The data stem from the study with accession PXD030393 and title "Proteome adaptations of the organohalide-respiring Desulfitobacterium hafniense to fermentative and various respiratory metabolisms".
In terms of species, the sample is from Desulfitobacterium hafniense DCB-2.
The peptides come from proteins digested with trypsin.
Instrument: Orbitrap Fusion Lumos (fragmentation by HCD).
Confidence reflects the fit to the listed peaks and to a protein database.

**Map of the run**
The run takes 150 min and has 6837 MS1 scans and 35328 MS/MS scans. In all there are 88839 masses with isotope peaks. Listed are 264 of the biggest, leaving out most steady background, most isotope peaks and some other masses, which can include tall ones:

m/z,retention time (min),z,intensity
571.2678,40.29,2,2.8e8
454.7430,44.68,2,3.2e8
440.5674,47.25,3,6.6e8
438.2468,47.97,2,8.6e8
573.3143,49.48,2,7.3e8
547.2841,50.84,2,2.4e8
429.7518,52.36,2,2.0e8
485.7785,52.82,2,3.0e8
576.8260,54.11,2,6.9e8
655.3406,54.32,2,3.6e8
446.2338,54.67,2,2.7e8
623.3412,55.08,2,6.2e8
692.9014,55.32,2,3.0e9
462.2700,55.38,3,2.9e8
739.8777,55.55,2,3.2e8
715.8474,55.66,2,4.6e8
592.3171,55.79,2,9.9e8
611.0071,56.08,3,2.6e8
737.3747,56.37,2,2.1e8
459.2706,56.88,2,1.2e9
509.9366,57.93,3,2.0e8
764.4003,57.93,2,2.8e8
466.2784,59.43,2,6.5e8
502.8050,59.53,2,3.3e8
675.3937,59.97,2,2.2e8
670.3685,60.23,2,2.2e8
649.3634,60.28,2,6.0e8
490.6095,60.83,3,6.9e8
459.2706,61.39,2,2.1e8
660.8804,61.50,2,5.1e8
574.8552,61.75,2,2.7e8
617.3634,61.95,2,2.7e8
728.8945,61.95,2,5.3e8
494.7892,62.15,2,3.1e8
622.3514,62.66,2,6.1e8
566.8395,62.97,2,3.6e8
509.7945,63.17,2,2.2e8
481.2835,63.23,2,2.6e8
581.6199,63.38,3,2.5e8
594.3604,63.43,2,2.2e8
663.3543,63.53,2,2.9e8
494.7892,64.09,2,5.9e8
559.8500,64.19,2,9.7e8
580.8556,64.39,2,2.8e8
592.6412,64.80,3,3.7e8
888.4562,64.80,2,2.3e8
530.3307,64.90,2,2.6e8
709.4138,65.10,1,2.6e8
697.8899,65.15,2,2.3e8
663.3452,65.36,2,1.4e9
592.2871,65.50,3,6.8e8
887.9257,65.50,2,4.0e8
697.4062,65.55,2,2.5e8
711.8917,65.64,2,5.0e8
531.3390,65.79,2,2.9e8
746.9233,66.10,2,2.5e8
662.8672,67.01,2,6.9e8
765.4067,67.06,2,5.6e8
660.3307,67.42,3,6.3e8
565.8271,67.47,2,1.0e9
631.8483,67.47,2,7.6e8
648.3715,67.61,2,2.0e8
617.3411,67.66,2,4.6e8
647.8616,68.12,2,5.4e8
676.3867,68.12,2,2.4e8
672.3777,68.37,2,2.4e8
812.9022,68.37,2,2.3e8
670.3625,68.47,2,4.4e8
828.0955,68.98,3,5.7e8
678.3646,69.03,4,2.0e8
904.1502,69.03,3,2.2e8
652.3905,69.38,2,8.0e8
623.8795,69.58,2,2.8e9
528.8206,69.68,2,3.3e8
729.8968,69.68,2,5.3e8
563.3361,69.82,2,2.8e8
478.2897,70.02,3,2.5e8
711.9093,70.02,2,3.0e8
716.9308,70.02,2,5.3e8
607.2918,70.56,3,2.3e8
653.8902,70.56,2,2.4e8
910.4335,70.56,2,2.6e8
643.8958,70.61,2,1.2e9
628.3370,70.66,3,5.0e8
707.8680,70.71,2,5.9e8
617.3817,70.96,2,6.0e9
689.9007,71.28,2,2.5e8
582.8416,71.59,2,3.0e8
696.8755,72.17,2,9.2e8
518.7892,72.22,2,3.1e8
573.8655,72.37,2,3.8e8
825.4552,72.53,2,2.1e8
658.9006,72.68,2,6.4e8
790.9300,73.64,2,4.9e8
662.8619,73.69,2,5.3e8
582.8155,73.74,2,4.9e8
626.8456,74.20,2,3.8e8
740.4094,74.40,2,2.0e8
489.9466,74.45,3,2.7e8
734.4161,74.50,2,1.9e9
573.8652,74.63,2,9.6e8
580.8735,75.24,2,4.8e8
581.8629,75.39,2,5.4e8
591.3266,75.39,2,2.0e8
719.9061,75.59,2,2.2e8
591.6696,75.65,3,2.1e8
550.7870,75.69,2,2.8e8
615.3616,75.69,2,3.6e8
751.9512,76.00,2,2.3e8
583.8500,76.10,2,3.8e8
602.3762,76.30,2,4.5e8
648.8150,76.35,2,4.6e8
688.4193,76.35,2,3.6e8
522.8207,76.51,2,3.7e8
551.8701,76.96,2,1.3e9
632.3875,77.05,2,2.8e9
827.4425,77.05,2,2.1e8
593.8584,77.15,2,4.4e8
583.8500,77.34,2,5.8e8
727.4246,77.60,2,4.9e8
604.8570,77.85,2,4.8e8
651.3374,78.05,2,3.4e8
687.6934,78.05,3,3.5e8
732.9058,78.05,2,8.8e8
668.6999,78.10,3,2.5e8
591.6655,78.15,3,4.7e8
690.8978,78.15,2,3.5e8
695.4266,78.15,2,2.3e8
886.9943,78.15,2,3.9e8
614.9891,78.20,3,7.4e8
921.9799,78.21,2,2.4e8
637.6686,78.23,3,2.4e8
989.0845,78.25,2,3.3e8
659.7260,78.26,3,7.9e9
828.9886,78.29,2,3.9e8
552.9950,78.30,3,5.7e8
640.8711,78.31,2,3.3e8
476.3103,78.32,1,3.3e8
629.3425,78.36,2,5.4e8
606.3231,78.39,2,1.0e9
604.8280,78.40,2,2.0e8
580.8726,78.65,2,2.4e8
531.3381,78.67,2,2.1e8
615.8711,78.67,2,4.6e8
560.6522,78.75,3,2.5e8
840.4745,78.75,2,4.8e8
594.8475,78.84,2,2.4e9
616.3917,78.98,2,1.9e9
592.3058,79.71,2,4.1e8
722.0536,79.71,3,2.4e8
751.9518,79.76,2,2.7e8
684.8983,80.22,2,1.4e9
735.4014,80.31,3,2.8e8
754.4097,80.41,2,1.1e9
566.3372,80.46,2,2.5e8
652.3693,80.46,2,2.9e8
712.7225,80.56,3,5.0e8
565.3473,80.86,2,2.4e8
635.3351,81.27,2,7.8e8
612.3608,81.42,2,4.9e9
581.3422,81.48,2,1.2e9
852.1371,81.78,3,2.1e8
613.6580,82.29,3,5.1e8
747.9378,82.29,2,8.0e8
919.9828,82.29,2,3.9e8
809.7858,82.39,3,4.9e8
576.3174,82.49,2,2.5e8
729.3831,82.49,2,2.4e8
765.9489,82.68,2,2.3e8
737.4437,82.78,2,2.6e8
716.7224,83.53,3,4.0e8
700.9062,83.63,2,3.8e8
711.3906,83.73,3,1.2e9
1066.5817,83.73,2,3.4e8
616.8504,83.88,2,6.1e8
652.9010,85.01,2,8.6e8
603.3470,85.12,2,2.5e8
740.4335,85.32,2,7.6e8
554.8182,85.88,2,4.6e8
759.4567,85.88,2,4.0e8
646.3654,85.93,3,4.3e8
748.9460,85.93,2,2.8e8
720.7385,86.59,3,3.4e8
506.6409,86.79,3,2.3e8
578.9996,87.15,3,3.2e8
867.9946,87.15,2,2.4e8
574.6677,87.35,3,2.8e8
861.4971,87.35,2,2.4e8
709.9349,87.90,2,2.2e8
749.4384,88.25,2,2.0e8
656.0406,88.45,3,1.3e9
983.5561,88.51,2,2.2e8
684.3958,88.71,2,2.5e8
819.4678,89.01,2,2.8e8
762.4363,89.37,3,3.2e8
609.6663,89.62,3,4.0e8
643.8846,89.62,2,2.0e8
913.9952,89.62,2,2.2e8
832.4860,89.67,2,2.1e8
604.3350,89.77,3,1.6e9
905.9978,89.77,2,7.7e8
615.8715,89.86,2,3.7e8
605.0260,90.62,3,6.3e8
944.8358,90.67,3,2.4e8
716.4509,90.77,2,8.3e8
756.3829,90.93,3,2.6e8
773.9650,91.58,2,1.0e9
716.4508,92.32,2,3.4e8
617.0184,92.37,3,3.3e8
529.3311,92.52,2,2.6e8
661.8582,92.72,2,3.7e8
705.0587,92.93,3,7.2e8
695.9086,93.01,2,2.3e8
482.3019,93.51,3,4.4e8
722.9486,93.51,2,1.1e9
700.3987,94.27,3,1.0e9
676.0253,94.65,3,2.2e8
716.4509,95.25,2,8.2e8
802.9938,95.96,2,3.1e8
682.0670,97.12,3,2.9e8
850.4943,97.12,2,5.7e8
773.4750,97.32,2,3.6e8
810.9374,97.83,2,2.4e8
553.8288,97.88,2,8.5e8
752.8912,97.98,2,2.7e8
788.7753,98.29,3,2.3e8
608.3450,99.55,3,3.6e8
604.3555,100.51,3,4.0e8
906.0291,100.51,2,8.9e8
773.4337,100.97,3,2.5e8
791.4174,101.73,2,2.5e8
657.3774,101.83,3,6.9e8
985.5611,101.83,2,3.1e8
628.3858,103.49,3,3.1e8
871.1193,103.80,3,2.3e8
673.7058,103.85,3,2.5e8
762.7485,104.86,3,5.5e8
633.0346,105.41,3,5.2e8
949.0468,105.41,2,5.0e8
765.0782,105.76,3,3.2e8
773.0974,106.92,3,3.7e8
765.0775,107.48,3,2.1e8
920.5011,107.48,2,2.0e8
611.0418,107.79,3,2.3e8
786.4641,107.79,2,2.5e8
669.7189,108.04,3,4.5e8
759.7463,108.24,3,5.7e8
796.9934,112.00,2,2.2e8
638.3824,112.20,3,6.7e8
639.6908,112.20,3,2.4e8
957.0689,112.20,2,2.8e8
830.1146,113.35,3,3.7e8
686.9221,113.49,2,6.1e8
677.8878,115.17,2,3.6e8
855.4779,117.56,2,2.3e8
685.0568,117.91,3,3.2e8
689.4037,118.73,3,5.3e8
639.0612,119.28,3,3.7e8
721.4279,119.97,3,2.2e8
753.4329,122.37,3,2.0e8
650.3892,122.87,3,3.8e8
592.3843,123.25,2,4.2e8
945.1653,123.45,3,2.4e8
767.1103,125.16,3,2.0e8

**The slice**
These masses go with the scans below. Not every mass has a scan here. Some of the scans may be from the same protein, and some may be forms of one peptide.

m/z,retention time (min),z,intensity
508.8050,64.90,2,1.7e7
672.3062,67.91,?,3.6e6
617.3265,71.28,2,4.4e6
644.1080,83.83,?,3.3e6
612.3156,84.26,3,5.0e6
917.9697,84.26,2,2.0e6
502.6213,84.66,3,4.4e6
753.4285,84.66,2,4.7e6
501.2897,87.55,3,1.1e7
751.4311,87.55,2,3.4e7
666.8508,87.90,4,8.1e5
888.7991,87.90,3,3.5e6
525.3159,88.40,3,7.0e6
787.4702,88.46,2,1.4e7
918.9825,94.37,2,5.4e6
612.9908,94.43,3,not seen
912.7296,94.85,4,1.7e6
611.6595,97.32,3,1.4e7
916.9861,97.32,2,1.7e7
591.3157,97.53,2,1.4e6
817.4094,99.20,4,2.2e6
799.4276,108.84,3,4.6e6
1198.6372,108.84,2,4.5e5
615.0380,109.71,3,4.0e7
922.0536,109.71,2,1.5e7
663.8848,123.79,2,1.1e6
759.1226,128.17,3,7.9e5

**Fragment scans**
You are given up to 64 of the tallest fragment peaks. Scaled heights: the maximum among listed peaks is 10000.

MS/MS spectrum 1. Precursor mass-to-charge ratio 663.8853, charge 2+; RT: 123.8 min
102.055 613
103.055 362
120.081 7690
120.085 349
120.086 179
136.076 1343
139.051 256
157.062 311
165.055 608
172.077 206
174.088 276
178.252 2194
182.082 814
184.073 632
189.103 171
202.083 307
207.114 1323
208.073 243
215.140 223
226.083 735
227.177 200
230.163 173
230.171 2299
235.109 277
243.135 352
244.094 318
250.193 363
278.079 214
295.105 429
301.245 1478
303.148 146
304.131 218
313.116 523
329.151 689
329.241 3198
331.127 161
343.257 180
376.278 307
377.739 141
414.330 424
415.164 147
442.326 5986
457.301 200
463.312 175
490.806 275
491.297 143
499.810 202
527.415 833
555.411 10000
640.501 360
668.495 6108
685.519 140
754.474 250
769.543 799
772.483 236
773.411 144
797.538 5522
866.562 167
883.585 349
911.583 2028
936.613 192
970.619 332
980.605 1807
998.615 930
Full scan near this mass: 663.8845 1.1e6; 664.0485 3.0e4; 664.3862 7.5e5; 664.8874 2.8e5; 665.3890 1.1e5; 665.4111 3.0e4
Top hit: [TMT6plex]-VLLLENSFY, secure
Protein: Acetyl-coenzyme A carboxylase carboxyl transferase subunit alpha (accA, B8FTK8)
Ions assigned: 102.055 imm E; 120.081 imm F; 136.076 imm Y; 174.088 int(NS-CO); 182.082 y1; 184.073 int(NS-H2O); 202.083 int(NS); 207.114 int(SF-CO); 215.140 int(LE-CO); 226.083 int(EN-H2O); 227.177 int(LL); 230.171 intact tag; 235.109 int(SF); 243.135 int(LE); 244.094 int(EN); 301.245 a1; 313.116 int(ENS-H2O); 329.151 y2; 329.241 b1; 331.127 int(ENS); 414.330 a2; 442.326 b2; 527.415 a3; 555.411 b3; 640.501 a4; 668.495 b4; 769.543 a5; 797.538 b5; 883.585 a6; 911.583 b6; 970.619 a7; 980.605 b7-H2O; 998.615 b7

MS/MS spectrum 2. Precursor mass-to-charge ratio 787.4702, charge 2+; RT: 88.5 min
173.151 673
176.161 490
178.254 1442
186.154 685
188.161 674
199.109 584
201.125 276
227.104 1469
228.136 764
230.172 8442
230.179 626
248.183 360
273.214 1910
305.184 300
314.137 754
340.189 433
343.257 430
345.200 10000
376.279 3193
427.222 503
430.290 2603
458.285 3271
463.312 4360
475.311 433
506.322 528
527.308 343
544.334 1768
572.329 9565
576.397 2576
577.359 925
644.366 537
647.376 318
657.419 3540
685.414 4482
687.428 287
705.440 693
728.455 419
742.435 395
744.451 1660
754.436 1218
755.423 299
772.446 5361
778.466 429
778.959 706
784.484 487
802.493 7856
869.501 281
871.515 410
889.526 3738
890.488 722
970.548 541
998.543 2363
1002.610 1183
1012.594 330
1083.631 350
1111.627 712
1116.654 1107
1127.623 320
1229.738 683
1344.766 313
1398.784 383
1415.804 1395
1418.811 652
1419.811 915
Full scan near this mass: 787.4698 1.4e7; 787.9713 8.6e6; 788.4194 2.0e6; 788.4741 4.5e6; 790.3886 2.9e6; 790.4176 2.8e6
Top hit: [TMT6plex]-DINLSPEISK[TMT6plex], secure
Protein: Acetyl-coenzyme A carboxylase carboxyl transferase subunit alpha (accA, B8FTK8)
Ions assigned: 199.109 int(PE-CO); 201.125 int(LS); 227.104 int(PE); 228.136 int(IN); 230.172 intact tag; 314.137 int(SPE); 340.189 int(PEI); 345.200 b1; 376.279 y1; 427.222 int(LSPE); 430.290 a2; 458.285 b2; 463.312 y2; 544.334 a3; 572.329 b3; 576.397 y3; 657.419 a4; 685.414 b4; 687.428 y4-H2O; 705.440 y4; 744.451 a5; 754.436 b5-H2O; 755.423 b5-NH3; 772.446 b5; 778.466 p-H2O 2+; 778.959 p-NH3 2+; 784.484 y5-H2O; 802.493 y5; 869.501 b6; 871.515 y6-H2O; 889.526 y6; 970.548 a7; 998.543 b7; 1002.610 y7; 1083.631 a8; 1111.627 b8; 1116.654 y8; 1229.738 y9

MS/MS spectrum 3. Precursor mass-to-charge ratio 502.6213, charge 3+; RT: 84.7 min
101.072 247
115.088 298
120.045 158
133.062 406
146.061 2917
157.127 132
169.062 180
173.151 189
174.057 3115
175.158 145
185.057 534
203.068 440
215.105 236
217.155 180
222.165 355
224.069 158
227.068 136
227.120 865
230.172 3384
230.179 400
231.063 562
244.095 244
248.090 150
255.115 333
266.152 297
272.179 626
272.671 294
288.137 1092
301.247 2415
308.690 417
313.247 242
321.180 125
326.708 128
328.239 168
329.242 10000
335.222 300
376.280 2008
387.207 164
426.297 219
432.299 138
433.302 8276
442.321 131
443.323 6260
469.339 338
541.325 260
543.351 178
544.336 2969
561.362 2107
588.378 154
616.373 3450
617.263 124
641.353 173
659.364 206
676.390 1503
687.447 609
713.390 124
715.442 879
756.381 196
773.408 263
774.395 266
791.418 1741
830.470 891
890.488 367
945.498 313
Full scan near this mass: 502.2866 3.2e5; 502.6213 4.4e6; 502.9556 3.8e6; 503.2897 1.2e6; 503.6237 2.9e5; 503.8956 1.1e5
Top hit: [TMT6plex]-VPW[Trp->Kynurenin]VDDQGK[TMT6plex], probable
Protein: Glutamate dehydrogenase (Dhaf_4852, B8G0B1)
Ions assigned: 101.072 imm Q; 203.068 int(DD-CO); 215.105 int(VD); 217.155 y2 2+; 230.172 intact tag; 231.063 int(DD); 244.095 int(DQ); 272.671 y3-NH3 2+; 288.137 int(PW[Trp->Kynurenin]); 301.247 a1; 329.242 b1; 376.280 y1; 387.207 y5-H2O 2+; 426.297 b2; 433.302 y2; 543.351 y3-H2O; 544.336 y3-NH3; 561.362 y3; 588.378 a3; 616.373 b3; 617.263 int(PW[Trp->Kynurenin]VDD); 659.364 y4-NH3; 676.390 y4; 687.447 a4; 715.442 b4; 773.408 y5-H2O; 774.395 y5-NH3; 791.418 y5; 830.470 b5; 890.488 y6; 945.498 b6

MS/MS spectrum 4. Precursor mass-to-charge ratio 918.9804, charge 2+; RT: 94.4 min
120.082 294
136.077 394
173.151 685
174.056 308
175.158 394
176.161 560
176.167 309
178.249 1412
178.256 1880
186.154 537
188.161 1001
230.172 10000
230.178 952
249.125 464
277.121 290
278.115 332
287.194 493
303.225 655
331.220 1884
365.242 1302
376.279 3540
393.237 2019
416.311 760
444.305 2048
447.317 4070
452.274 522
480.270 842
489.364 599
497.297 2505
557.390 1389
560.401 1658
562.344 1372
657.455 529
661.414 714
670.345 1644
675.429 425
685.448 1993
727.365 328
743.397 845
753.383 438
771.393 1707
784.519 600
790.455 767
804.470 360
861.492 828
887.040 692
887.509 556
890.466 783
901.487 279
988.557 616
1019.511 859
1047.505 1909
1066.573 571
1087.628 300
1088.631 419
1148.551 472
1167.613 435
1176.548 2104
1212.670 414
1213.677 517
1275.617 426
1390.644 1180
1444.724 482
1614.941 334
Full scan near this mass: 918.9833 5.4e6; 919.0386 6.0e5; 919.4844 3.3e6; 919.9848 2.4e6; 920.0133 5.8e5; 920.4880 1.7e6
Top hit: [TMT6plex]-YSW[Trp->Kynurenin]TFEEVDAK[TMT6plex], probable
Protein: Glutamate dehydrogenase (Dhaf_4852, B8G0B1)
Ions assigned: 120.082 imm F; 136.077 imm Y; 230.172 intact tag; 365.242 a1; 376.279 y1; 393.237 b1; 447.317 y2; 452.274 a2; 480.270 b2; 562.344 y3; 661.414 y4; 670.345 b3; 743.397 a4; 753.383 b4-H2O; 771.393 b4; 790.455 y5; 901.487 y6-H2O; 1019.511 a6; 1047.505 b6; 1066.573 y7; 1148.551 a7; 1167.613 y8; 1176.548 b7; 1275.617 b8; 1390.644 b9; 1444.724 y10

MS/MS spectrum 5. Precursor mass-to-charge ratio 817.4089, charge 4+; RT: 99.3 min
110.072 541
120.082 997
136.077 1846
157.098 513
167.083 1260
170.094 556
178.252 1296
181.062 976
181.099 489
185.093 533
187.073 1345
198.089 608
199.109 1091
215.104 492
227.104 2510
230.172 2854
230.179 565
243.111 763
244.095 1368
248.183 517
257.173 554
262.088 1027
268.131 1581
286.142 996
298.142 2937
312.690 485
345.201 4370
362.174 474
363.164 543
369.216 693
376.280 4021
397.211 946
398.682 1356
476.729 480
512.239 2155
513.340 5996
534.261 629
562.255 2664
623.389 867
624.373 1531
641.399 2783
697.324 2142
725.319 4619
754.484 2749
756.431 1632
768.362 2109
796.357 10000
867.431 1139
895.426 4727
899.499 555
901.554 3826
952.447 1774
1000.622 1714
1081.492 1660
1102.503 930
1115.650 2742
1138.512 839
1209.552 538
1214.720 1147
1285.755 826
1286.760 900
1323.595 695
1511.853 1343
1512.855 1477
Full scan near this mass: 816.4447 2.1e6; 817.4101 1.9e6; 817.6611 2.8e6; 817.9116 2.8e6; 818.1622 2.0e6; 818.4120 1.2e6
Top hit: [TMT6plex]-N[Deamidated]GC[Carbamidomethyl]YAVGEGANM[Oxidation]PSTPEAVDVFLQHK[TMT6plex], favoured; else [TMT6plex]-N[Deamidated]GC[Carbamidomethyl]YAVGEGANMP[Oxidation]STPEAVDVFLQHK[TMT6plex], outside chance
The site of the modification is ambiguous.
Protein: Glutamate dehydrogenase (Dhaf_4852, B8G0B1)
Ions assigned, assuming the first: 110.072 imm H; 120.082 imm F; 136.077 imm Y; 157.098 int(VG); 167.083 int(PS-H2O); 181.099 int(TP-H2O); 185.093 int(PS); 187.073 int(GE); 199.109 int(TP); 215.104 int(VD); 227.104 int(PE); 230.172 intact tag; 243.111 int(GAN); 244.095 int(GEG); 257.173 y2 2+; 262.088 int(NM[Oxidation]); 268.131 int(VGE-H2O); 286.142 int(VGE); 298.142 int(PEA); 312.690 y3-NH3 2+; 345.201 b1; 362.174 int(DVF); 376.280 y1; 397.211 int(PEAV); 512.239 int(PSTPE); 513.340 y2; 534.261 a3; 562.255 b3; 623.389 y3-H2O; 624.373 y3-NH3; 641.399 y3; 697.324 a4; 725.319 b4; 754.484 y4; 756.431 y11 2+; 768.362 a5; 796.357 b5; 867.431 a6; 895.426 b6; 901.554 y5; 952.447 b7; 1000.622 y6; 1081.492 b8; 1115.650 y7; 1138.512 b9; 1209.552 b10; 1214.720 y8; 1285.755 y9; 1286.760 y9 13C; 1323.595 b11; 1511.853 y11; 1512.855 y11 13C

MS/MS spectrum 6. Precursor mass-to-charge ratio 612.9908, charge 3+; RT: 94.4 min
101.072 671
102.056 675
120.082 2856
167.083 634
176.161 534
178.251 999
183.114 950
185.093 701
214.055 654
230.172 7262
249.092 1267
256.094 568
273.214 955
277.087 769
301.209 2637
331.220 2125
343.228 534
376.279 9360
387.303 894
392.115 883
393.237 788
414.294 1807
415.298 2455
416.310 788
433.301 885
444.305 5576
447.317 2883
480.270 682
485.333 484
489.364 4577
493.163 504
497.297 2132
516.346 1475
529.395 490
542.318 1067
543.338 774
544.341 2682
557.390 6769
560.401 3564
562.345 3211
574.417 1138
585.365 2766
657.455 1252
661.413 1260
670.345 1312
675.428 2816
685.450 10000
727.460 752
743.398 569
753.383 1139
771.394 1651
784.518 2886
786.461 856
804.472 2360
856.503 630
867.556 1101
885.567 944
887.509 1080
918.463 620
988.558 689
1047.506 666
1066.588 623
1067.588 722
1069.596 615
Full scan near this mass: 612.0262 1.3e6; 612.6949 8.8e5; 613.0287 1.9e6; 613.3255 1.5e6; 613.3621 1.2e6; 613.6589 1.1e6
Same neutral mass as scan 4, at another charge and at about the same time. Shared peaks include scan 4's b2, b3, b4, b6, y1, y2, y3 and y4.
Top hit: [TMT6plex]-YSW[Trp->Kynurenin]TFEEVDAK[TMT6plex], probable
Protein: Glutamate dehydrogenase (Dhaf_4852, B8G0B1)
Ions assigned: 102.056 imm E; 120.082 imm F; 230.172 intact tag; 376.279 y1; 393.237 b1; 447.317 y2; 480.270 b2; 562.345 y3; 661.413 y4; 670.345 b3; 743.398 a4; 753.383 b4-H2O; 771.394 b4; 918.463 b5; 1047.506 b6

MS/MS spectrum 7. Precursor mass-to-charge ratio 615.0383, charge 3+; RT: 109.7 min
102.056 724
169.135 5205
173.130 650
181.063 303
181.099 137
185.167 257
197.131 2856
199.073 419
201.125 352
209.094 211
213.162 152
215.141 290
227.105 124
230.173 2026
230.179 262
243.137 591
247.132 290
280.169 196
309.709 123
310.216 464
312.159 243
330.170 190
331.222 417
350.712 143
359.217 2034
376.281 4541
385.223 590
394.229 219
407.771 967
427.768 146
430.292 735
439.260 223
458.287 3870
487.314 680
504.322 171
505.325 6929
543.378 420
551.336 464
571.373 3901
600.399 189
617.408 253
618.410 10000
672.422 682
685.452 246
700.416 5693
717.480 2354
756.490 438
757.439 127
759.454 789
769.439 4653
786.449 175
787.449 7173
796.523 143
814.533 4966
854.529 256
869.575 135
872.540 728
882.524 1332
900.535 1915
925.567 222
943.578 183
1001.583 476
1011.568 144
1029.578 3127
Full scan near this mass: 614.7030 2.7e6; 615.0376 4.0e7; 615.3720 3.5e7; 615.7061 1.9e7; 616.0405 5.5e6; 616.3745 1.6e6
Top hit: [TMT6plex]-EVLESLEPVLEK[TMT6plex], secure
Protein: Glutamate dehydrogenase (Dhaf_4852, B8G0B1)
Ions assigned: 102.056 imm E; 169.135 int(PV-CO); 173.130 int(SL-CO); 185.167 int(VL-CO); 197.131 int(PV); 201.125 int(SL); 209.094 int(EP-H2O); 213.162 int(VL); 215.141 int(LE-CO); 227.105 int(EP); 230.173 intact tag; 243.137 int(LE); 309.709 y3 2+; 310.216 int(PVL); 312.159 int(LES-H2O); 330.170 int(LES); 331.222 a1; 359.217 b1; 376.281 y1; 407.771 y5 2+; 430.292 a2; 439.260 int(LEPV); 458.287 b2; 487.314 y2-H2O; 505.325 y2; 543.378 a3; 571.373 b3; 600.399 y3-H2O; 618.410 y3; 672.422 a4; 700.416 b4; 717.480 y4; 759.454 a5; 769.439 b5-H2O; 787.449 b5; 796.523 y5-H2O; 814.533 y5; 872.540 a6; 882.524 b6-H2O; 900.535 b6; 925.567 y6-H2O; 943.578 y6; 1001.583 a7; 1011.568 b7-H2O; 1029.578 b7

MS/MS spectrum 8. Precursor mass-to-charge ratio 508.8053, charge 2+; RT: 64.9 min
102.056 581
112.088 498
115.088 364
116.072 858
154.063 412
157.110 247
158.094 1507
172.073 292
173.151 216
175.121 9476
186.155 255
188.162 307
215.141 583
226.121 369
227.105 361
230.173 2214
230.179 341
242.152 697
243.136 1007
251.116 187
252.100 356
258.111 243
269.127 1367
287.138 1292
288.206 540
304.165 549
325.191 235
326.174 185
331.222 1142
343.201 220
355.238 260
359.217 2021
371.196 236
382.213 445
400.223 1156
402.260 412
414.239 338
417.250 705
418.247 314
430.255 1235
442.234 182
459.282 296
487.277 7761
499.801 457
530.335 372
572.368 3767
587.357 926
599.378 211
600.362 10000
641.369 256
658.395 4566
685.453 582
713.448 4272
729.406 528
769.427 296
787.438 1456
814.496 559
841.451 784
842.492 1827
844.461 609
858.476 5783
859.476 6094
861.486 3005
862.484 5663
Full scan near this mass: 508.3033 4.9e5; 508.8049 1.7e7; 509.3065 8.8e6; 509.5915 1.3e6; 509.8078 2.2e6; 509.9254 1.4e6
Top hit: [TMT6plex]-EAGILER, secure
Protein: Glutamate dehydrogenase (Dhaf_4852, B8G0B1)
Ions assigned: 102.056 imm E; 112.088 imm R-NH3; 157.110 y1-H2O; 158.094 y1-NH3; 175.121 y1; 215.141 int(LE-CO); 230.173 intact tag; 242.152 int(AGI); 243.136 int(LE); 287.138 y2-NH3; 304.165 y2; 331.222 a1; 355.238 int(AGIL); 359.217 b1; 400.223 y3-NH3; 402.260 a2; 417.250 y3; 430.255 b2; 459.282 a3; 487.277 b3; 499.801 p-H2O 2+; 530.335 y4; 572.368 a4; 587.357 y5; 600.362 b4; 641.369 y6-NH3; 658.395 y6; 685.453 a5; 713.448 b5; 814.496 a6; 842.492 b6

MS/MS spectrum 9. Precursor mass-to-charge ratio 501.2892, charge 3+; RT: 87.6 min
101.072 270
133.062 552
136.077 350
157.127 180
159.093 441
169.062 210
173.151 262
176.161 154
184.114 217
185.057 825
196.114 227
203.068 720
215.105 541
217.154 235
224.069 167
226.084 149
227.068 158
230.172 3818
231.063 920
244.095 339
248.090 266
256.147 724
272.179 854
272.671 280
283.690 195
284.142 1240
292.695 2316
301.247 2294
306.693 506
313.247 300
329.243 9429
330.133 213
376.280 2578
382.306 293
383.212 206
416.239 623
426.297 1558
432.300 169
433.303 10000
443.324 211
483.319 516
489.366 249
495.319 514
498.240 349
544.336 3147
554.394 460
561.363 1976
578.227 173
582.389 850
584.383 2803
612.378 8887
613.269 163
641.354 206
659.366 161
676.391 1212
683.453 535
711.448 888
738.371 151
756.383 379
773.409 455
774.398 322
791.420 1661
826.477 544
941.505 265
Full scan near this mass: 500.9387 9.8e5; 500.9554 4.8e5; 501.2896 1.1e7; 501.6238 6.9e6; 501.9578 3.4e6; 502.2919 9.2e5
Relative to scan 3, the neutral mass is about 4.00 Da lighter. The peaks in common include scan 3's b1, b2, y1, y2, y2 2+, y3, y4 and y5. Moved by the same mass: scan 3's b3 to 612.378, b4 to 711.448, b5 to 826.477, b6 to 941.505.
Top hit: [TMT6plex]-VPWVDDQGK[TMT6plex], secure
Protein: Glutamate dehydrogenase (Dhaf_4852, B8G0B1)
Ions assigned: 101.072 imm Q; 159.093 imm W; 203.068 int(DD-CO); 215.105 int(VD); 217.154 y2 2+; 230.172 intact tag; 231.063 int(DD); 244.095 int(DQ); 256.147 int(PW-CO); 272.671 y3-NH3 2+; 284.142 int(PW); 301.247 a1; 329.243 b1; 330.133 int(VDD); 376.280 y1; 383.212 int(PWV); 426.297 b2; 433.303 y2; 498.240 int(PWVD); 544.336 y3-NH3; 561.363 y3; 584.383 a3; 612.378 b3; 613.269 int(PWVDD); 659.366 y4-NH3; 676.391 y4; 683.453 a4; 711.448 b4; 773.409 y5-H2O; 774.398 y5-NH3; 791.420 y5; 826.477 b5; 941.505 b6

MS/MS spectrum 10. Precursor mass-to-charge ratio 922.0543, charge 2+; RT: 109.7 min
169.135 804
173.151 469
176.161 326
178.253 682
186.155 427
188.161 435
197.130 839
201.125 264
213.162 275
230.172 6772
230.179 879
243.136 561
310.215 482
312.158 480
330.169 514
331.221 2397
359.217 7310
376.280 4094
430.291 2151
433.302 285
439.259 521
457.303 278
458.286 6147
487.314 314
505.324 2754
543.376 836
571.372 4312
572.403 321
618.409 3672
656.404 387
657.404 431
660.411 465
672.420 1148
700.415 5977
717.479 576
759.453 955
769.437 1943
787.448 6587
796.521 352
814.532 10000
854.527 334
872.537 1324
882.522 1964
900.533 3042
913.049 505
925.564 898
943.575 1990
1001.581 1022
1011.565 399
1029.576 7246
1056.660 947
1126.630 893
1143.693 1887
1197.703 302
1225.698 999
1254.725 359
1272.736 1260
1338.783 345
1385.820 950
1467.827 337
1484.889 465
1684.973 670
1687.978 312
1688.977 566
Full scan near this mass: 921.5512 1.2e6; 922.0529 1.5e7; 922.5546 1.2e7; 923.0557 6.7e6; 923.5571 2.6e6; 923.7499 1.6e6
Same neutral mass as scan 7, in a different charge state and at about the same time. Shared peaks include scan 7's b6, b7, y1, y2, y3, y4, y5 and y6.
Top hit: [TMT6plex]-EVLESLEPVLEK[TMT6plex], secure
Protein: Glutamate dehydrogenase (Dhaf_4852, B8G0B1)
Ions assigned: 169.135 int(PV-CO); 197.130 int(PV); 201.125 int(SL); 213.162 int(VL); 230.172 intact tag; 243.136 int(LE); 310.215 int(PVL); 312.158 int(LES-H2O); 330.169 int(LES); 331.221 a1; 359.217 b1; 376.280 y1; 430.291 a2; 439.259 int(LEPV); 458.286 b2; 487.314 y2-H2O; 505.324 y2; 543.376 a3; 571.372 b3; 618.409 y3; 672.420 a4; 700.415 b4; 717.479 y4; 759.453 a5; 769.437 b5-H2O; 787.448 b5; 796.521 y5-H2O; 814.532 y5; 872.537 a6; 882.522 b6-H2O; 900.533 b6; 913.049 p-H2O 2+; 925.564 y6-H2O; 943.575 y6; 1001.581 a7; 1011.565 b7-H2O; 1029.576 b7; 1056.660 y7; 1126.630 b8; 1143.693 y8; 1197.703 a9; 1225.698 b9; 1254.725 y9-H2O; 1272.736 y9; 1338.783 b10; 1385.820 y10; 1467.827 b11; 1484.889 y11

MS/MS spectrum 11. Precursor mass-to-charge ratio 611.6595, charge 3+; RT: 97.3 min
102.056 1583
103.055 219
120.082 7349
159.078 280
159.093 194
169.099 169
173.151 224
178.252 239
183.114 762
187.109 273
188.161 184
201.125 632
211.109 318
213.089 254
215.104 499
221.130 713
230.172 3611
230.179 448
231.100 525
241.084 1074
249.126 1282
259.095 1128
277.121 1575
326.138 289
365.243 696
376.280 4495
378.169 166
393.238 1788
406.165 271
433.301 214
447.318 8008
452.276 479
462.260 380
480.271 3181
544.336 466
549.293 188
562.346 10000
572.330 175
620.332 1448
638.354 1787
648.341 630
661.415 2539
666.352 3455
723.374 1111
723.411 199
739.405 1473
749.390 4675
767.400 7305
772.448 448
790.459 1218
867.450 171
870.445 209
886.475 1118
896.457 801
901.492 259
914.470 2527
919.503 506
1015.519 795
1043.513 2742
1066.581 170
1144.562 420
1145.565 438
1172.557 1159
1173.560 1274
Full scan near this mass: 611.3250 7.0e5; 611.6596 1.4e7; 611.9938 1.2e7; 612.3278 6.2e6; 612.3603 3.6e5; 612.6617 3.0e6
Compared with scan 4, the neutral mass is about 3.99 Da lighter. The peaks in common include scan 4's b1, b2, y1, y2, y3, y4, y5 and y7. Moved by the same mass: scan 4's b3 to 666.352, b4 to 767.400, b6 to 1043.513, b7 to 1172.557.
Top hit: [TMT6plex]-YSWTFEEVDAK[TMT6plex], secure
Protein: Glutamate dehydrogenase (Dhaf_4852, B8G0B1)
Ions assigned: 102.056 imm E; 120.082 imm F; 159.093 imm W; 187.109 int(VD-CO); 215.104 int(VD); 221.130 int(TF-CO); 230.172 intact tag; 231.100 int(EE-CO); 241.084 int(EE-H2O); 249.126 int(TF); 259.095 int(EE); 277.121 int(FE); 365.243 a1; 376.280 y1; 378.169 int(TFE); 393.238 b1; 406.165 int(FEE); 447.318 y2; 452.276 a2; 462.260 b2-H2O; 480.271 b2; 544.336 y3-H2O; 562.346 y3; 638.354 a3; 648.341 b3-H2O; 661.415 y4; 666.352 b3; 739.405 a4; 749.390 b4-H2O; 767.400 b4; 772.448 y5-H2O; 790.459 y5; 886.475 a5; 896.457 b5-H2O; 901.492 y6-H2O; 914.470 b5; 919.503 y6; 1015.519 a6; 1043.513 b6; 1066.581 y7; 1144.562 a7; 1145.565 a7 13C; 1172.557 b7; 1173.560 b7 13C

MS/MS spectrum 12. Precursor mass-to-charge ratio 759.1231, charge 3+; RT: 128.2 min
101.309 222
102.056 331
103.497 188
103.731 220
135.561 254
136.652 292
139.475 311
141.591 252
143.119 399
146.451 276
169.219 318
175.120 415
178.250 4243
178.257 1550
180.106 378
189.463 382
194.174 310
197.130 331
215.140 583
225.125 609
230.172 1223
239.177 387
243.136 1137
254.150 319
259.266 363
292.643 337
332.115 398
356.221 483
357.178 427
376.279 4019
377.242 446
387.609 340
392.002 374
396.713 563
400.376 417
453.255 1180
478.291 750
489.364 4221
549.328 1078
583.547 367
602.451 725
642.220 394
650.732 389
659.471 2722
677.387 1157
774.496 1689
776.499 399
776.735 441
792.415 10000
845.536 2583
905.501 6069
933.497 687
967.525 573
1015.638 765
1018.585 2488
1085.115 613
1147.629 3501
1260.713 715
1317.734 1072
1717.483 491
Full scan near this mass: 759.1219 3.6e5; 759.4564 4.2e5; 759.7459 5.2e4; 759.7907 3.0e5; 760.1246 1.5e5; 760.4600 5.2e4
Top hit: [TMT6plex]-FTAQDLLELGIADGIIK[TMT6plex], secure
Protein: Acetyl-coenzyme A carboxylase carboxyl transferase subunit alpha (accA, B8FTK8)
Ions assigned: 102.056 imm E; 215.140 int(LE-CO); 225.125 int(LE-H2O); 230.172 intact tag; 243.136 int(LE); 356.221 int(LLE); 357.178 int(QDL); 376.279 y1; 377.242 b1; 478.291 b2; 489.364 y2; 549.328 b3; 602.451 y3; 659.471 y4; 677.387 b4; 774.496 y5; 792.415 b5; 845.536 y6; 905.501 b6; 1015.638 y8; 1018.585 b7; 1147.629 b8; 1260.713 b9; 1317.734 b10

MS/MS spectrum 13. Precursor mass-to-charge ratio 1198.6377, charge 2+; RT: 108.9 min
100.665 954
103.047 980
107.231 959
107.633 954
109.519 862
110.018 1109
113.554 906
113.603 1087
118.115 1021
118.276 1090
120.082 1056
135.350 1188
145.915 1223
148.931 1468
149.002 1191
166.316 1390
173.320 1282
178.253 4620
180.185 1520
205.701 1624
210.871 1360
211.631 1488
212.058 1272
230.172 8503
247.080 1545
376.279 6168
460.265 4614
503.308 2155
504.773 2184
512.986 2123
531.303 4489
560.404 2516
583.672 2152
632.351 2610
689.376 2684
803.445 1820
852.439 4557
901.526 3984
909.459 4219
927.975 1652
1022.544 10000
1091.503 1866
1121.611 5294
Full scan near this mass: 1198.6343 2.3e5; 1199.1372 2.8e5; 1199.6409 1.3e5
Top hit: [TMT6plex]-TEATGYGLVYFM[Oxidation]EEALK[TMT6plex], secure
Protein: Glutamate dehydrogenase (Dhaf_4852, B8G0B1)
Ions assigned: 120.082 imm F; 230.172 intact tag; 376.279 y1; 460.265 b2; 503.308 a3; 531.303 b3; 560.404 y3; 632.351 b4; 689.376 b5; 852.439 b6; 901.526 y6-CH4SO; 909.459 b7; 1022.544 b8; 1121.611 b9

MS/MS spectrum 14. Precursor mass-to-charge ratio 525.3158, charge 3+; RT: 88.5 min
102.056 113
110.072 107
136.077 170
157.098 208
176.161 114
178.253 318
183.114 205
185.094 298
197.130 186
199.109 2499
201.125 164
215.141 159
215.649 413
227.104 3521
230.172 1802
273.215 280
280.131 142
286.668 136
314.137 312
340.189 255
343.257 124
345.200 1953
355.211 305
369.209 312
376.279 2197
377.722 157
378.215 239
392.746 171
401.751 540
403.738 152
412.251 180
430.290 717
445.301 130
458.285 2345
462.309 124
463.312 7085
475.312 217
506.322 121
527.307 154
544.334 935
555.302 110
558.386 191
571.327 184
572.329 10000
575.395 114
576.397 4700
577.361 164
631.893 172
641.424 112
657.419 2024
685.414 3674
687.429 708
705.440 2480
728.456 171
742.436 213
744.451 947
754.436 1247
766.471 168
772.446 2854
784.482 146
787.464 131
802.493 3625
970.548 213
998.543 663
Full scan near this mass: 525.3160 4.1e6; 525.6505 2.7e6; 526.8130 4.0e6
Same neutral mass as scan 2, in a different charge state and at about the same time. The peaks in common include scan 2's b4, b5, b7, y1, y2, y3, y4 and y5.
Top hit: [TMT6plex]-DINLSPEISK[TMT6plex], secure
Protein: Acetyl-coenzyme A carboxylase carboxyl transferase subunit alpha (accA, B8FTK8)
Ions assigned: 102.056 imm E; 157.098 int(SP-CO); 183.114 int(LS-H2O); 185.094 int(SP); 199.109 int(PE-CO); 201.125 int(LS); 227.104 int(PE); 230.172 intact tag; 314.137 int(SPE); 340.189 int(PEI); 345.200 b1; 376.279 y1; 392.746 y5-H2O 2+; 401.751 y5 2+; 430.290 a2; 445.301 y2-H2O; 458.285 b2; 463.312 y2; 544.334 a3; 555.302 b3-NH3; 558.386 y3-H2O; 572.329 b3; 576.397 y3; 657.419 a4; 685.414 b4; 687.429 y4-H2O; 705.440 y4; 744.451 a5; 754.436 b5-H2O; 772.446 b5; 784.482 y5-H2O; 802.493 y5; 970.548 a7; 998.543 b7

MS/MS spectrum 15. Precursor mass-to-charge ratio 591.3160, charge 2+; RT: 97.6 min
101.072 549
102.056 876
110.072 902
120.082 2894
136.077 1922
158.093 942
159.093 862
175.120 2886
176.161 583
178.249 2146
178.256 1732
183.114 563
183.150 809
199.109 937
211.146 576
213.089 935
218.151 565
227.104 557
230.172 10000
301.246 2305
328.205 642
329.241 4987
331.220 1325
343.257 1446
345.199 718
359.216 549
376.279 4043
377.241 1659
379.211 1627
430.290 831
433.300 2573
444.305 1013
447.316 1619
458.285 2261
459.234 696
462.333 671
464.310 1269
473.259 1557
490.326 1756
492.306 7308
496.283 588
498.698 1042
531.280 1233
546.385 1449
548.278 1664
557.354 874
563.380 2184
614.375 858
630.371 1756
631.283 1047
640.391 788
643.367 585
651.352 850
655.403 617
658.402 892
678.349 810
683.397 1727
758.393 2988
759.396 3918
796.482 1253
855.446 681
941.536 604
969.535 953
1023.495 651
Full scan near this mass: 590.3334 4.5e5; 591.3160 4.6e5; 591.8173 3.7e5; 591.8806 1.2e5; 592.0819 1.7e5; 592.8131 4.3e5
Top hit: none found

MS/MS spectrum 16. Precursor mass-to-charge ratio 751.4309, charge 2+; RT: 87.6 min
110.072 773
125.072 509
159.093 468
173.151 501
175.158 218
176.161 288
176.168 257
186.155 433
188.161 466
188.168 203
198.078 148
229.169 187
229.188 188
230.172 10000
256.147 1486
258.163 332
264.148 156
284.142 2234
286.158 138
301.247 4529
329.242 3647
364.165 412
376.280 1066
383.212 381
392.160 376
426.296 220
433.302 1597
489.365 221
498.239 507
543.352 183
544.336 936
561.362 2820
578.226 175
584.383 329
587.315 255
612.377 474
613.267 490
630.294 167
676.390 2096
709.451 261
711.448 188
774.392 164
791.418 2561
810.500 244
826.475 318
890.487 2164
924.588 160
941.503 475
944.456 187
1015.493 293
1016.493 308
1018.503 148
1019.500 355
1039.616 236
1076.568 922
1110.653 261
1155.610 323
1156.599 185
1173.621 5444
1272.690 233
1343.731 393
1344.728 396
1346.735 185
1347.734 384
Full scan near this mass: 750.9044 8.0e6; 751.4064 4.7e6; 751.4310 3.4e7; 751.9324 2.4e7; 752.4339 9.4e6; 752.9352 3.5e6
The same neutral mass as scan 9, in a different charge state and at about the same time. Shared peaks include that scan's b4, b5, b6, y1, y2, y3, y4 and y5.
Top hit: [TMT6plex]-VPWVDDQGK[TMT6plex], secure
Protein: Glutamate dehydrogenase (Dhaf_4852, B8G0B1)
Ions assigned: 159.093 imm W; 230.172 intact tag; 256.147 int(PW-CO); 258.163 int(WV-CO); 284.142 int(PW); 286.158 int(WV); 301.247 a1; 329.242 b1; 376.280 y1; 383.212 int(PWV); 426.296 b2; 433.302 y2; 498.239 int(PWVD); 543.352 y3-H2O; 544.336 y3-NH3; 561.362 y3; 584.383 a3; 587.315 y8 2+; 612.377 b3; 613.267 int(PWVDD); 676.390 y4; 711.448 b4; 774.392 y5-NH3; 791.418 y5; 826.475 b5; 890.487 y6; 941.503 b6; 1076.568 y7; 1155.610 y8-H2O; 1156.599 y8-NH3; 1173.621 y8

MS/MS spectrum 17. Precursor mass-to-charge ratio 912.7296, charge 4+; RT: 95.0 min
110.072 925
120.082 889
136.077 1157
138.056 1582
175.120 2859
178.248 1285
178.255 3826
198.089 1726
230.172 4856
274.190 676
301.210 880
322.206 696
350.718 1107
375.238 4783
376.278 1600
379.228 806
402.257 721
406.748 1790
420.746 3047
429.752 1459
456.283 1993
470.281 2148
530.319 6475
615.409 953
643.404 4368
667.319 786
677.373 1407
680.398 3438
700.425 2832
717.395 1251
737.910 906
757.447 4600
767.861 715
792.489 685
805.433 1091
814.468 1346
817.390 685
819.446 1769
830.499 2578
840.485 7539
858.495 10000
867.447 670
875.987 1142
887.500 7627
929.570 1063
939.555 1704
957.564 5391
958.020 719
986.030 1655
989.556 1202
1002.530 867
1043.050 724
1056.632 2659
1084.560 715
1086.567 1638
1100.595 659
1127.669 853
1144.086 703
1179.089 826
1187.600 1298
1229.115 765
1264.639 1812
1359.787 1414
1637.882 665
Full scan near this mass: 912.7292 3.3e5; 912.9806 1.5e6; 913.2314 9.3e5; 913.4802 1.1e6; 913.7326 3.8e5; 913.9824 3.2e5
Top hit: [TMT6plex]-ATQLGGTVVAM[Oxidation]SDSNGYIYDK[TMT6plex]DGINLDTVR, secure
Protein: Glutamate dehydrogenase (Dhaf_4852, B8G0B1)
Ions assigned: 136.077 imm Y; 175.120 y1; 230.172 intact tag; 274.190 y2; 301.210 b1; 375.238 y3; 402.257 b2; 530.319 b3; 615.409 a4; 643.404 b4; 680.398 y10 2+; 700.425 b5; 717.395 y6; 737.910 y11 2+; 757.447 b6; 819.446 y12 2+; 830.499 a7; 840.485 b7-H2O; 858.495 b7; 875.987 y13 2+; 887.500 y8; 929.570 a8; 939.555 b8-H2O; 957.564 b8; 986.030 y15 2+; 1002.530 y9; 1043.050 y16 2+; 1056.632 b9; 1086.567 y17 2+; 1127.669 b10; 1144.086 y18 2+; 1179.089 y19-NH3 2+; 1187.600 y19 2+; 1359.787 y10; 1637.882 y12

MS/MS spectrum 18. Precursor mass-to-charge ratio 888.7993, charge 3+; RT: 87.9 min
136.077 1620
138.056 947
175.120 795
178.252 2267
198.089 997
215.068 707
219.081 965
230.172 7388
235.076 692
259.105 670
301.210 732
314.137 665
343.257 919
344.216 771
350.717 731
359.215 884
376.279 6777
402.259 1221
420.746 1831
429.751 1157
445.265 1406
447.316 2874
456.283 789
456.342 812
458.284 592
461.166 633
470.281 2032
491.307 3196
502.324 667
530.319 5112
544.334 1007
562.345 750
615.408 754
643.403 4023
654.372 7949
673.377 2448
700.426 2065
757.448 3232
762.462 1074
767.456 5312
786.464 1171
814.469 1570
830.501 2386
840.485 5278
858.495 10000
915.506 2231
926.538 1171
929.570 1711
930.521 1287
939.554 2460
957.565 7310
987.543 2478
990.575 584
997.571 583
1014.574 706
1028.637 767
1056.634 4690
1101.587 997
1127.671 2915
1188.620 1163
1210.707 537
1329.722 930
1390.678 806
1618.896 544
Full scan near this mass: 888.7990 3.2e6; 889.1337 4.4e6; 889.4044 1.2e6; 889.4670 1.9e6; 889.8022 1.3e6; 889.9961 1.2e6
Relative to scan 17, this peptide measures about 983.51 Da lighter. Recurring here: scan 17's b3, b4, b5, b6, b7, b8, b9 and b10. Moved by the same mass: that scan's y10 to 376.279 (y1 here), y12 to 654.372 (y3 here).
Top hit: [TMT6plex]-ATQLGGTVVAM[Oxidation]SDSNGYIYDK[TMT6plex], secure
Protein: Glutamate dehydrogenase (Dhaf_4852, B8G0B1)
Ions assigned: 136.077 imm Y; 219.081 int(AM[Oxidation]); 230.172 intact tag; 235.076 int(M[Oxidation]S); 259.105 int(SNG); 301.210 b1; 376.279 y1; 402.259 b2; 491.307 y2; 502.324 a3; 530.319 b3; 615.408 a4; 643.403 b4; 654.372 y3; 700.426 b5; 757.448 b6; 767.456 y4; 830.501 a7; 840.485 b7-H2O; 858.495 b7; 929.570 a8; 930.521 y5; 939.554 b8-H2O; 957.565 b8; 987.543 y6; 1028.637 a9; 1056.634 b9; 1101.587 y7; 1127.671 b10; 1188.620 y8; 1210.707 b11-CH4SO; 1390.678 y10
Probable co-eluting peptide: [TMT6plex]-NTVELEVTVDAK[TMT6plex], charge 2, m/z 888.52; its peaks: 445.265 b2; 447.316 y2; 544.334 b3; 562.345 y3; 673.377 b4; 762.462 y5; 786.464 b5; 915.506 b6; 990.575 y7; 1014.574 b7; 1329.722 b10

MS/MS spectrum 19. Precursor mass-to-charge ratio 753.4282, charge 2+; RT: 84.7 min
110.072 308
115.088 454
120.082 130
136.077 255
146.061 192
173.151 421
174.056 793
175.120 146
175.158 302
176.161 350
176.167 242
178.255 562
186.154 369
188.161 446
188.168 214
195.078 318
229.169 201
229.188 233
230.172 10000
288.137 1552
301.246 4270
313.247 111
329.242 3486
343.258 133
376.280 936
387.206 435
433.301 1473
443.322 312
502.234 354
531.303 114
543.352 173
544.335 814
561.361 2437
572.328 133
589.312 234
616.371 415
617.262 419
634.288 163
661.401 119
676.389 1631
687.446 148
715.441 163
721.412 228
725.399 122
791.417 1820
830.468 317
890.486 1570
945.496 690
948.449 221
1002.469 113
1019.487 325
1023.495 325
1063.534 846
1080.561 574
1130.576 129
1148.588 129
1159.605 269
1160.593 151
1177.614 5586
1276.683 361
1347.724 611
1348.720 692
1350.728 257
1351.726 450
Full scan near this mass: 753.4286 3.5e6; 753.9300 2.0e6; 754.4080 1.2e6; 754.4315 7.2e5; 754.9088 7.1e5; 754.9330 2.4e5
Same neutral mass as scan 3, at another charge and at about the same time. Shared peaks include scan 3's b5, b6, y1, y2, y3, y4, y5 and y6.
Top hit: [TMT6plex]-VPW[Trp->Kynurenin]VDDQGK[TMT6plex], probable
Protein: Glutamate dehydrogenase (Dhaf_4852, B8G0B1)
Ions assigned: 230.172 intact tag; 288.137 int(PW[Trp->Kynurenin]); 301.246 a1; 329.242 b1; 376.280 y1; 387.206 y5-H2O 2+; 433.301 y2; 502.234 int(PW[Trp->Kynurenin]VD); 543.352 y3-H2O; 544.335 y3-NH3; 561.361 y3; 589.312 y8 2+; 616.371 b3; 617.262 int(PW[Trp->Kynurenin]VDD); 676.389 y4; 687.446 a4; 715.441 b4; 791.417 y5; 830.468 b5; 890.486 y6; 945.496 b6; 1063.534 y7-NH3; 1080.561 y7; 1130.576 b8; 1159.605 y8-H2O; 1160.593 y8-NH3; 1177.614 y8

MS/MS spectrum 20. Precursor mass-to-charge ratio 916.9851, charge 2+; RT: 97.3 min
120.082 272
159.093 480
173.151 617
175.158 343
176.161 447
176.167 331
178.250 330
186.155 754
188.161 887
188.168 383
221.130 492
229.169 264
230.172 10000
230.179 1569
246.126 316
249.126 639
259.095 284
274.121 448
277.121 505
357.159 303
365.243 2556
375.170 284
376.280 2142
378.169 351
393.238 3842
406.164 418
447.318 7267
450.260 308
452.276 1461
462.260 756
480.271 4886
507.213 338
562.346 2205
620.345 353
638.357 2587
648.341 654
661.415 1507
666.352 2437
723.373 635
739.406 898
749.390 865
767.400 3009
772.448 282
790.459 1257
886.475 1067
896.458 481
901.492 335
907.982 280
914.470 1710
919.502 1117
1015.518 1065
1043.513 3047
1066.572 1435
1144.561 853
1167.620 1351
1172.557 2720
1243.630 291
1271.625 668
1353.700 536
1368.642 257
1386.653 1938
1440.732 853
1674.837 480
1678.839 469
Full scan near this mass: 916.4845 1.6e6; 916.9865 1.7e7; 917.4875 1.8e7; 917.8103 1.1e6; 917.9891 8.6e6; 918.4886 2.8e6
Same neutral mass as scan 11, at another charge and at about the same time. Shared peaks include that scan's b7, y1, y2, y3, y4, y5, y6 and y7.
Top hit: [TMT6plex]-YSWTFEEVDAK[TMT6plex], secure
Protein: Glutamate dehydrogenase (Dhaf_4852, B8G0B1)
Ions assigned: 120.082 imm F; 159.093 imm W; 221.130 int(TF-CO); 230.172 intact tag; 246.126 int(SW-CO); 249.126 int(TF); 259.095 int(EE); 274.121 int(SW); 277.121 int(FE); 357.159 int(SWT-H2O); 365.243 a1; 375.170 int(SWT); 376.280 y1; 378.169 int(TFE); 393.238 b1; 406.164 int(FEE); 447.318 y2; 452.276 a2; 462.260 b2-H2O; 480.271 b2; 507.213 int(TFEE); 562.346 y3; 638.357 a3; 648.341 b3-H2O; 661.415 y4; 666.352 b3; 739.406 a4; 749.390 b4-H2O; 767.400 b4; 772.448 y5-H2O; 790.459 y5; 886.475 a5; 896.458 b5-H2O; 901.492 y6-H2O; 907.982 p-H2O 2+; 914.470 b5; 919.502 y6; 1015.518 a6; 1043.513 b6; 1066.572 y7; 1144.561 a7; 1167.620 y8; 1172.557 b7; 1243.630 a8; 1271.625 b8; 1353.700 y9; 1368.642 b9-H2O; 1386.653 b9; 1440.732 y10

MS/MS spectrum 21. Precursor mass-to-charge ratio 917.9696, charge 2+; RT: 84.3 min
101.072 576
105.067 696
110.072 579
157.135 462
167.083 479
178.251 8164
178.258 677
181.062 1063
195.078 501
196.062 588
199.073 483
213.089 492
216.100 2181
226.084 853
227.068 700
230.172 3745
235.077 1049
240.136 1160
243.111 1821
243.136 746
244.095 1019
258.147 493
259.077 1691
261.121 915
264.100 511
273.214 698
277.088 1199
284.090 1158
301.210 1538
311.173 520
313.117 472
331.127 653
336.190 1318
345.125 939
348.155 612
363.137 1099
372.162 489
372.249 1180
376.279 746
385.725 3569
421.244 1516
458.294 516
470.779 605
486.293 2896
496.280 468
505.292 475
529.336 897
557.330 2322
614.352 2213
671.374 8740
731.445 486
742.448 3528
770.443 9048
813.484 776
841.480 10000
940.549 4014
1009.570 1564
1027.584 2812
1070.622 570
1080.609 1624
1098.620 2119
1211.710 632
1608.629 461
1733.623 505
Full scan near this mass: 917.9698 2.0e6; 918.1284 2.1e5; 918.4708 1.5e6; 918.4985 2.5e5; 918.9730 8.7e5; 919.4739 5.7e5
Top hit: [TMT6plex]-AANAGGVAVSALEM[Oxidation]SQN, secure
Protein: Glutamate dehydrogenase (Dhaf_4852, B8G0B1)
Ions assigned: 101.072 imm Q; 216.100 int(SQ); 230.172 intact tag; 235.077 int(M[Oxidation]S); 240.136 int(AVS-H2O); 243.111 y2-H2O; 243.136 int(LE); 244.095 y2-NH3; 258.147 int(AVS); 259.077 int(EM[Oxidation]-H2O); 261.121 y2; 273.214 a1; 277.088 int(EM[Oxidation]); 301.210 b1; 331.127 y3-NH3; 345.125 int(M[Oxidation]SQ-H2O); 348.155 y3; 363.137 int(M[Oxidation]SQ); 372.249 b2; 458.294 a3; 486.293 b3; 529.336 a4; 557.330 b4; 614.352 b5; 671.374 b6; 742.448 a7; 770.443 b7; 813.484 a8; 841.480 b8; 940.549 b9; 1009.570 b10-H2O; 1027.584 b10; 1070.622 a11; 1080.609 b11-H2O; 1098.620 b11; 1211.710 b12

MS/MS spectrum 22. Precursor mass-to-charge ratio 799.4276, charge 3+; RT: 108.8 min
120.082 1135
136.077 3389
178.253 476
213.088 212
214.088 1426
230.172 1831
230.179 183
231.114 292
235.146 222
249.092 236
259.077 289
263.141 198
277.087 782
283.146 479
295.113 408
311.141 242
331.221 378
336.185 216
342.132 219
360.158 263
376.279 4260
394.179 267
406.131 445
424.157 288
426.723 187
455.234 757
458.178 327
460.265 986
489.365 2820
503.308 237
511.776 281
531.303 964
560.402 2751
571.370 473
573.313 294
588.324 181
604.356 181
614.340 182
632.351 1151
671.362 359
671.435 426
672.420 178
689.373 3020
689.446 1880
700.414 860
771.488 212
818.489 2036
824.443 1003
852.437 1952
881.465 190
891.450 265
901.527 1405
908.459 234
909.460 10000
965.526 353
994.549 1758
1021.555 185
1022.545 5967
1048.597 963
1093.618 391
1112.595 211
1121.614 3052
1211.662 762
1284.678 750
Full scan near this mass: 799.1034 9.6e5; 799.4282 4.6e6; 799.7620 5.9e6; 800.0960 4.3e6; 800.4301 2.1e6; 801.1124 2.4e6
Same neutral mass as scan 13, at another charge and at about the same time. Shared peaks include that scan's b4, b5, b6, b7, b8, b9, y1 and y3.
Top hit: [TMT6plex]-TEATGYGLVYFM[Oxidation]EEALK[TMT6plex], secure
Protein: Glutamate dehydrogenase (Dhaf_4852, B8G0B1)
Ions assigned: 120.082 imm F; 136.077 imm Y; 230.172 intact tag; 235.146 int(VY-CO); 249.092 int(M[Oxidation]E-CO); 259.077 int(M[Oxidation]E-H2O); 263.141 int(VY); 277.087 int(M[Oxidation]E); 283.146 int(YF-CO); 295.113 int(FM[Oxidation]); 311.141 int(YF); 331.221 b1; 376.279 y1; 406.131 int(M[Oxidation]EE); 424.157 int(FM[Oxidation]E); 458.178 int(YFM[Oxidation]); 460.265 b2; 489.365 y2; 503.308 a3; 531.303 b3; 560.402 y3; 604.356 a4; 614.340 b4-H2O; 632.351 b4; 671.362 b5-H2O; 671.435 y4-H2O; 672.420 y4-NH3; 689.373 b5; 689.446 y4; 818.489 y5; 824.443 a6; 852.437 b6; 881.465 a7; 891.450 b7-H2O; 901.527 y6-CH4SO; 909.460 b7; 965.526 y6; 994.549 a8; 1022.545 b8; 1048.597 y7-CH4SO; 1093.618 a9; 1112.595 y7; 1121.614 b9; 1211.662 y8-CH4SO; 1284.678 b10

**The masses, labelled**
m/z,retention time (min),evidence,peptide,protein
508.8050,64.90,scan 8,[TMT6plex]-EAGILER,Glutamate dehydrogenase (B8G0B1)
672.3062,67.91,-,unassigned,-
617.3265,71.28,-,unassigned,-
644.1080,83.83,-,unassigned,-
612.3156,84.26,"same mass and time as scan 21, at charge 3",[TMT6plex]-AANAGGVAVSALEM[Oxidation]SQN,Glutamate dehydrogenase (B8G0B1)
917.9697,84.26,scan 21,[TMT6plex]-AANAGGVAVSALEM[Oxidation]SQN,Glutamate dehydrogenase (B8G0B1)
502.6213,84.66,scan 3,[TMT6plex]-VPW[Trp->Kynurenin]VDDQGK[TMT6plex],Glutamate dehydrogenase (B8G0B1)
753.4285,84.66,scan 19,[TMT6plex]-VPW[Trp->Kynurenin]VDDQGK[TMT6plex],Glutamate dehydrogenase (B8G0B1)
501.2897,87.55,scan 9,[TMT6plex]-VPWVDDQGK[TMT6plex],Glutamate dehydrogenase (B8G0B1)
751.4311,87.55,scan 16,[TMT6plex]-VPWVDDQGK[TMT6plex],Glutamate dehydrogenase (B8G0B1)
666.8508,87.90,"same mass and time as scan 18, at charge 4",[TMT6plex]-ATQLGGTVVAM[Oxidation]SDSNGYIYDK[TMT6plex],Glutamate dehydrogenase (B8G0B1)
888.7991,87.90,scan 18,[TMT6plex]-ATQLGGTVVAM[Oxidation]SDSNGYIYDK[TMT6plex],Glutamate dehydrogenase (B8G0B1)
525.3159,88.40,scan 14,[TMT6plex]-DINLSPEISK[TMT6plex],accA
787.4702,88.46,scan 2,[TMT6plex]-DINLSPEISK[TMT6plex],accA
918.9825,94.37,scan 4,[TMT6plex]-YSW[Trp->Kynurenin]TFEEVDAK[TMT6plex],Glutamate dehydrogenase (B8G0B1)
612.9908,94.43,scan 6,[TMT6plex]-YSW[Trp->Kynurenin]TFEEVDAK[TMT6plex],Glutamate dehydrogenase (B8G0B1)
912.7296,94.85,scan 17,[TMT6plex]-ATQLGGTVVAM[Oxidation]SDSNGYIYDK[TMT6plex]DGINLDTVR,Glutamate dehydrogenase (B8G0B1)
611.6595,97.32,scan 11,[TMT6plex]-YSWTFEEVDAK[TMT6plex],Glutamate dehydrogenase (B8G0B1)
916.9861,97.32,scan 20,[TMT6plex]-YSWTFEEVDAK[TMT6plex],Glutamate dehydrogenase (B8G0B1)
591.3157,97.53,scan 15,unassigned,-
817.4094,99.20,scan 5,[TMT6plex]-N[Deamidated]GC[Carbamidomethyl]YAVGEGANM[Oxidation]PSTPEAVDVFLQHK[TMT6plex] (site uncertain),Glutamate dehydrogenase (B8G0B1)
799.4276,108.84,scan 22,[TMT6plex]-TEATGYGLVYFM[Oxidation]EEALK[TMT6plex],Glutamate dehydrogenase (B8G0B1)
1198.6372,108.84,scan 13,[TMT6plex]-TEATGYGLVYFM[Oxidation]EEALK[TMT6plex],Glutamate dehydrogenase (B8G0B1)
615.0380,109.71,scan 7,[TMT6plex]-EVLESLEPVLEK[TMT6plex],Glutamate dehydrogenase (B8G0B1)
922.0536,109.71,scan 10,[TMT6plex]-EVLESLEPVLEK[TMT6plex],Glutamate dehydrogenase (B8G0B1)
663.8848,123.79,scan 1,[TMT6plex]-VLLLENSFY,accA
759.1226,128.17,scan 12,[TMT6plex]-FTAQDLLELGIADGIIK[TMT6plex],accA

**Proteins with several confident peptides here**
- Scans 1, 2, 12 and 14: 3 peptides of Acetyl-coenzyme A carboxylase carboxyl transferase subunit alpha (accA, B8FTK8). These scans cover residues 29-38, 213-221 and 249-265 of its 319 residues.
- Scans 3, 4, 5, 6, 7, 8, 9, 10, 11, 13, 16, 17, 18, 19, 20, 21 and 22: 9 peptides of Glutamate dehydrogenase (Dhaf_4852, B8G0B1). These scans cover residues 27-38, 44-50, 62-70, 205-221, 248-277, 334-359, 367-383 and 387-397 of its 444 residues.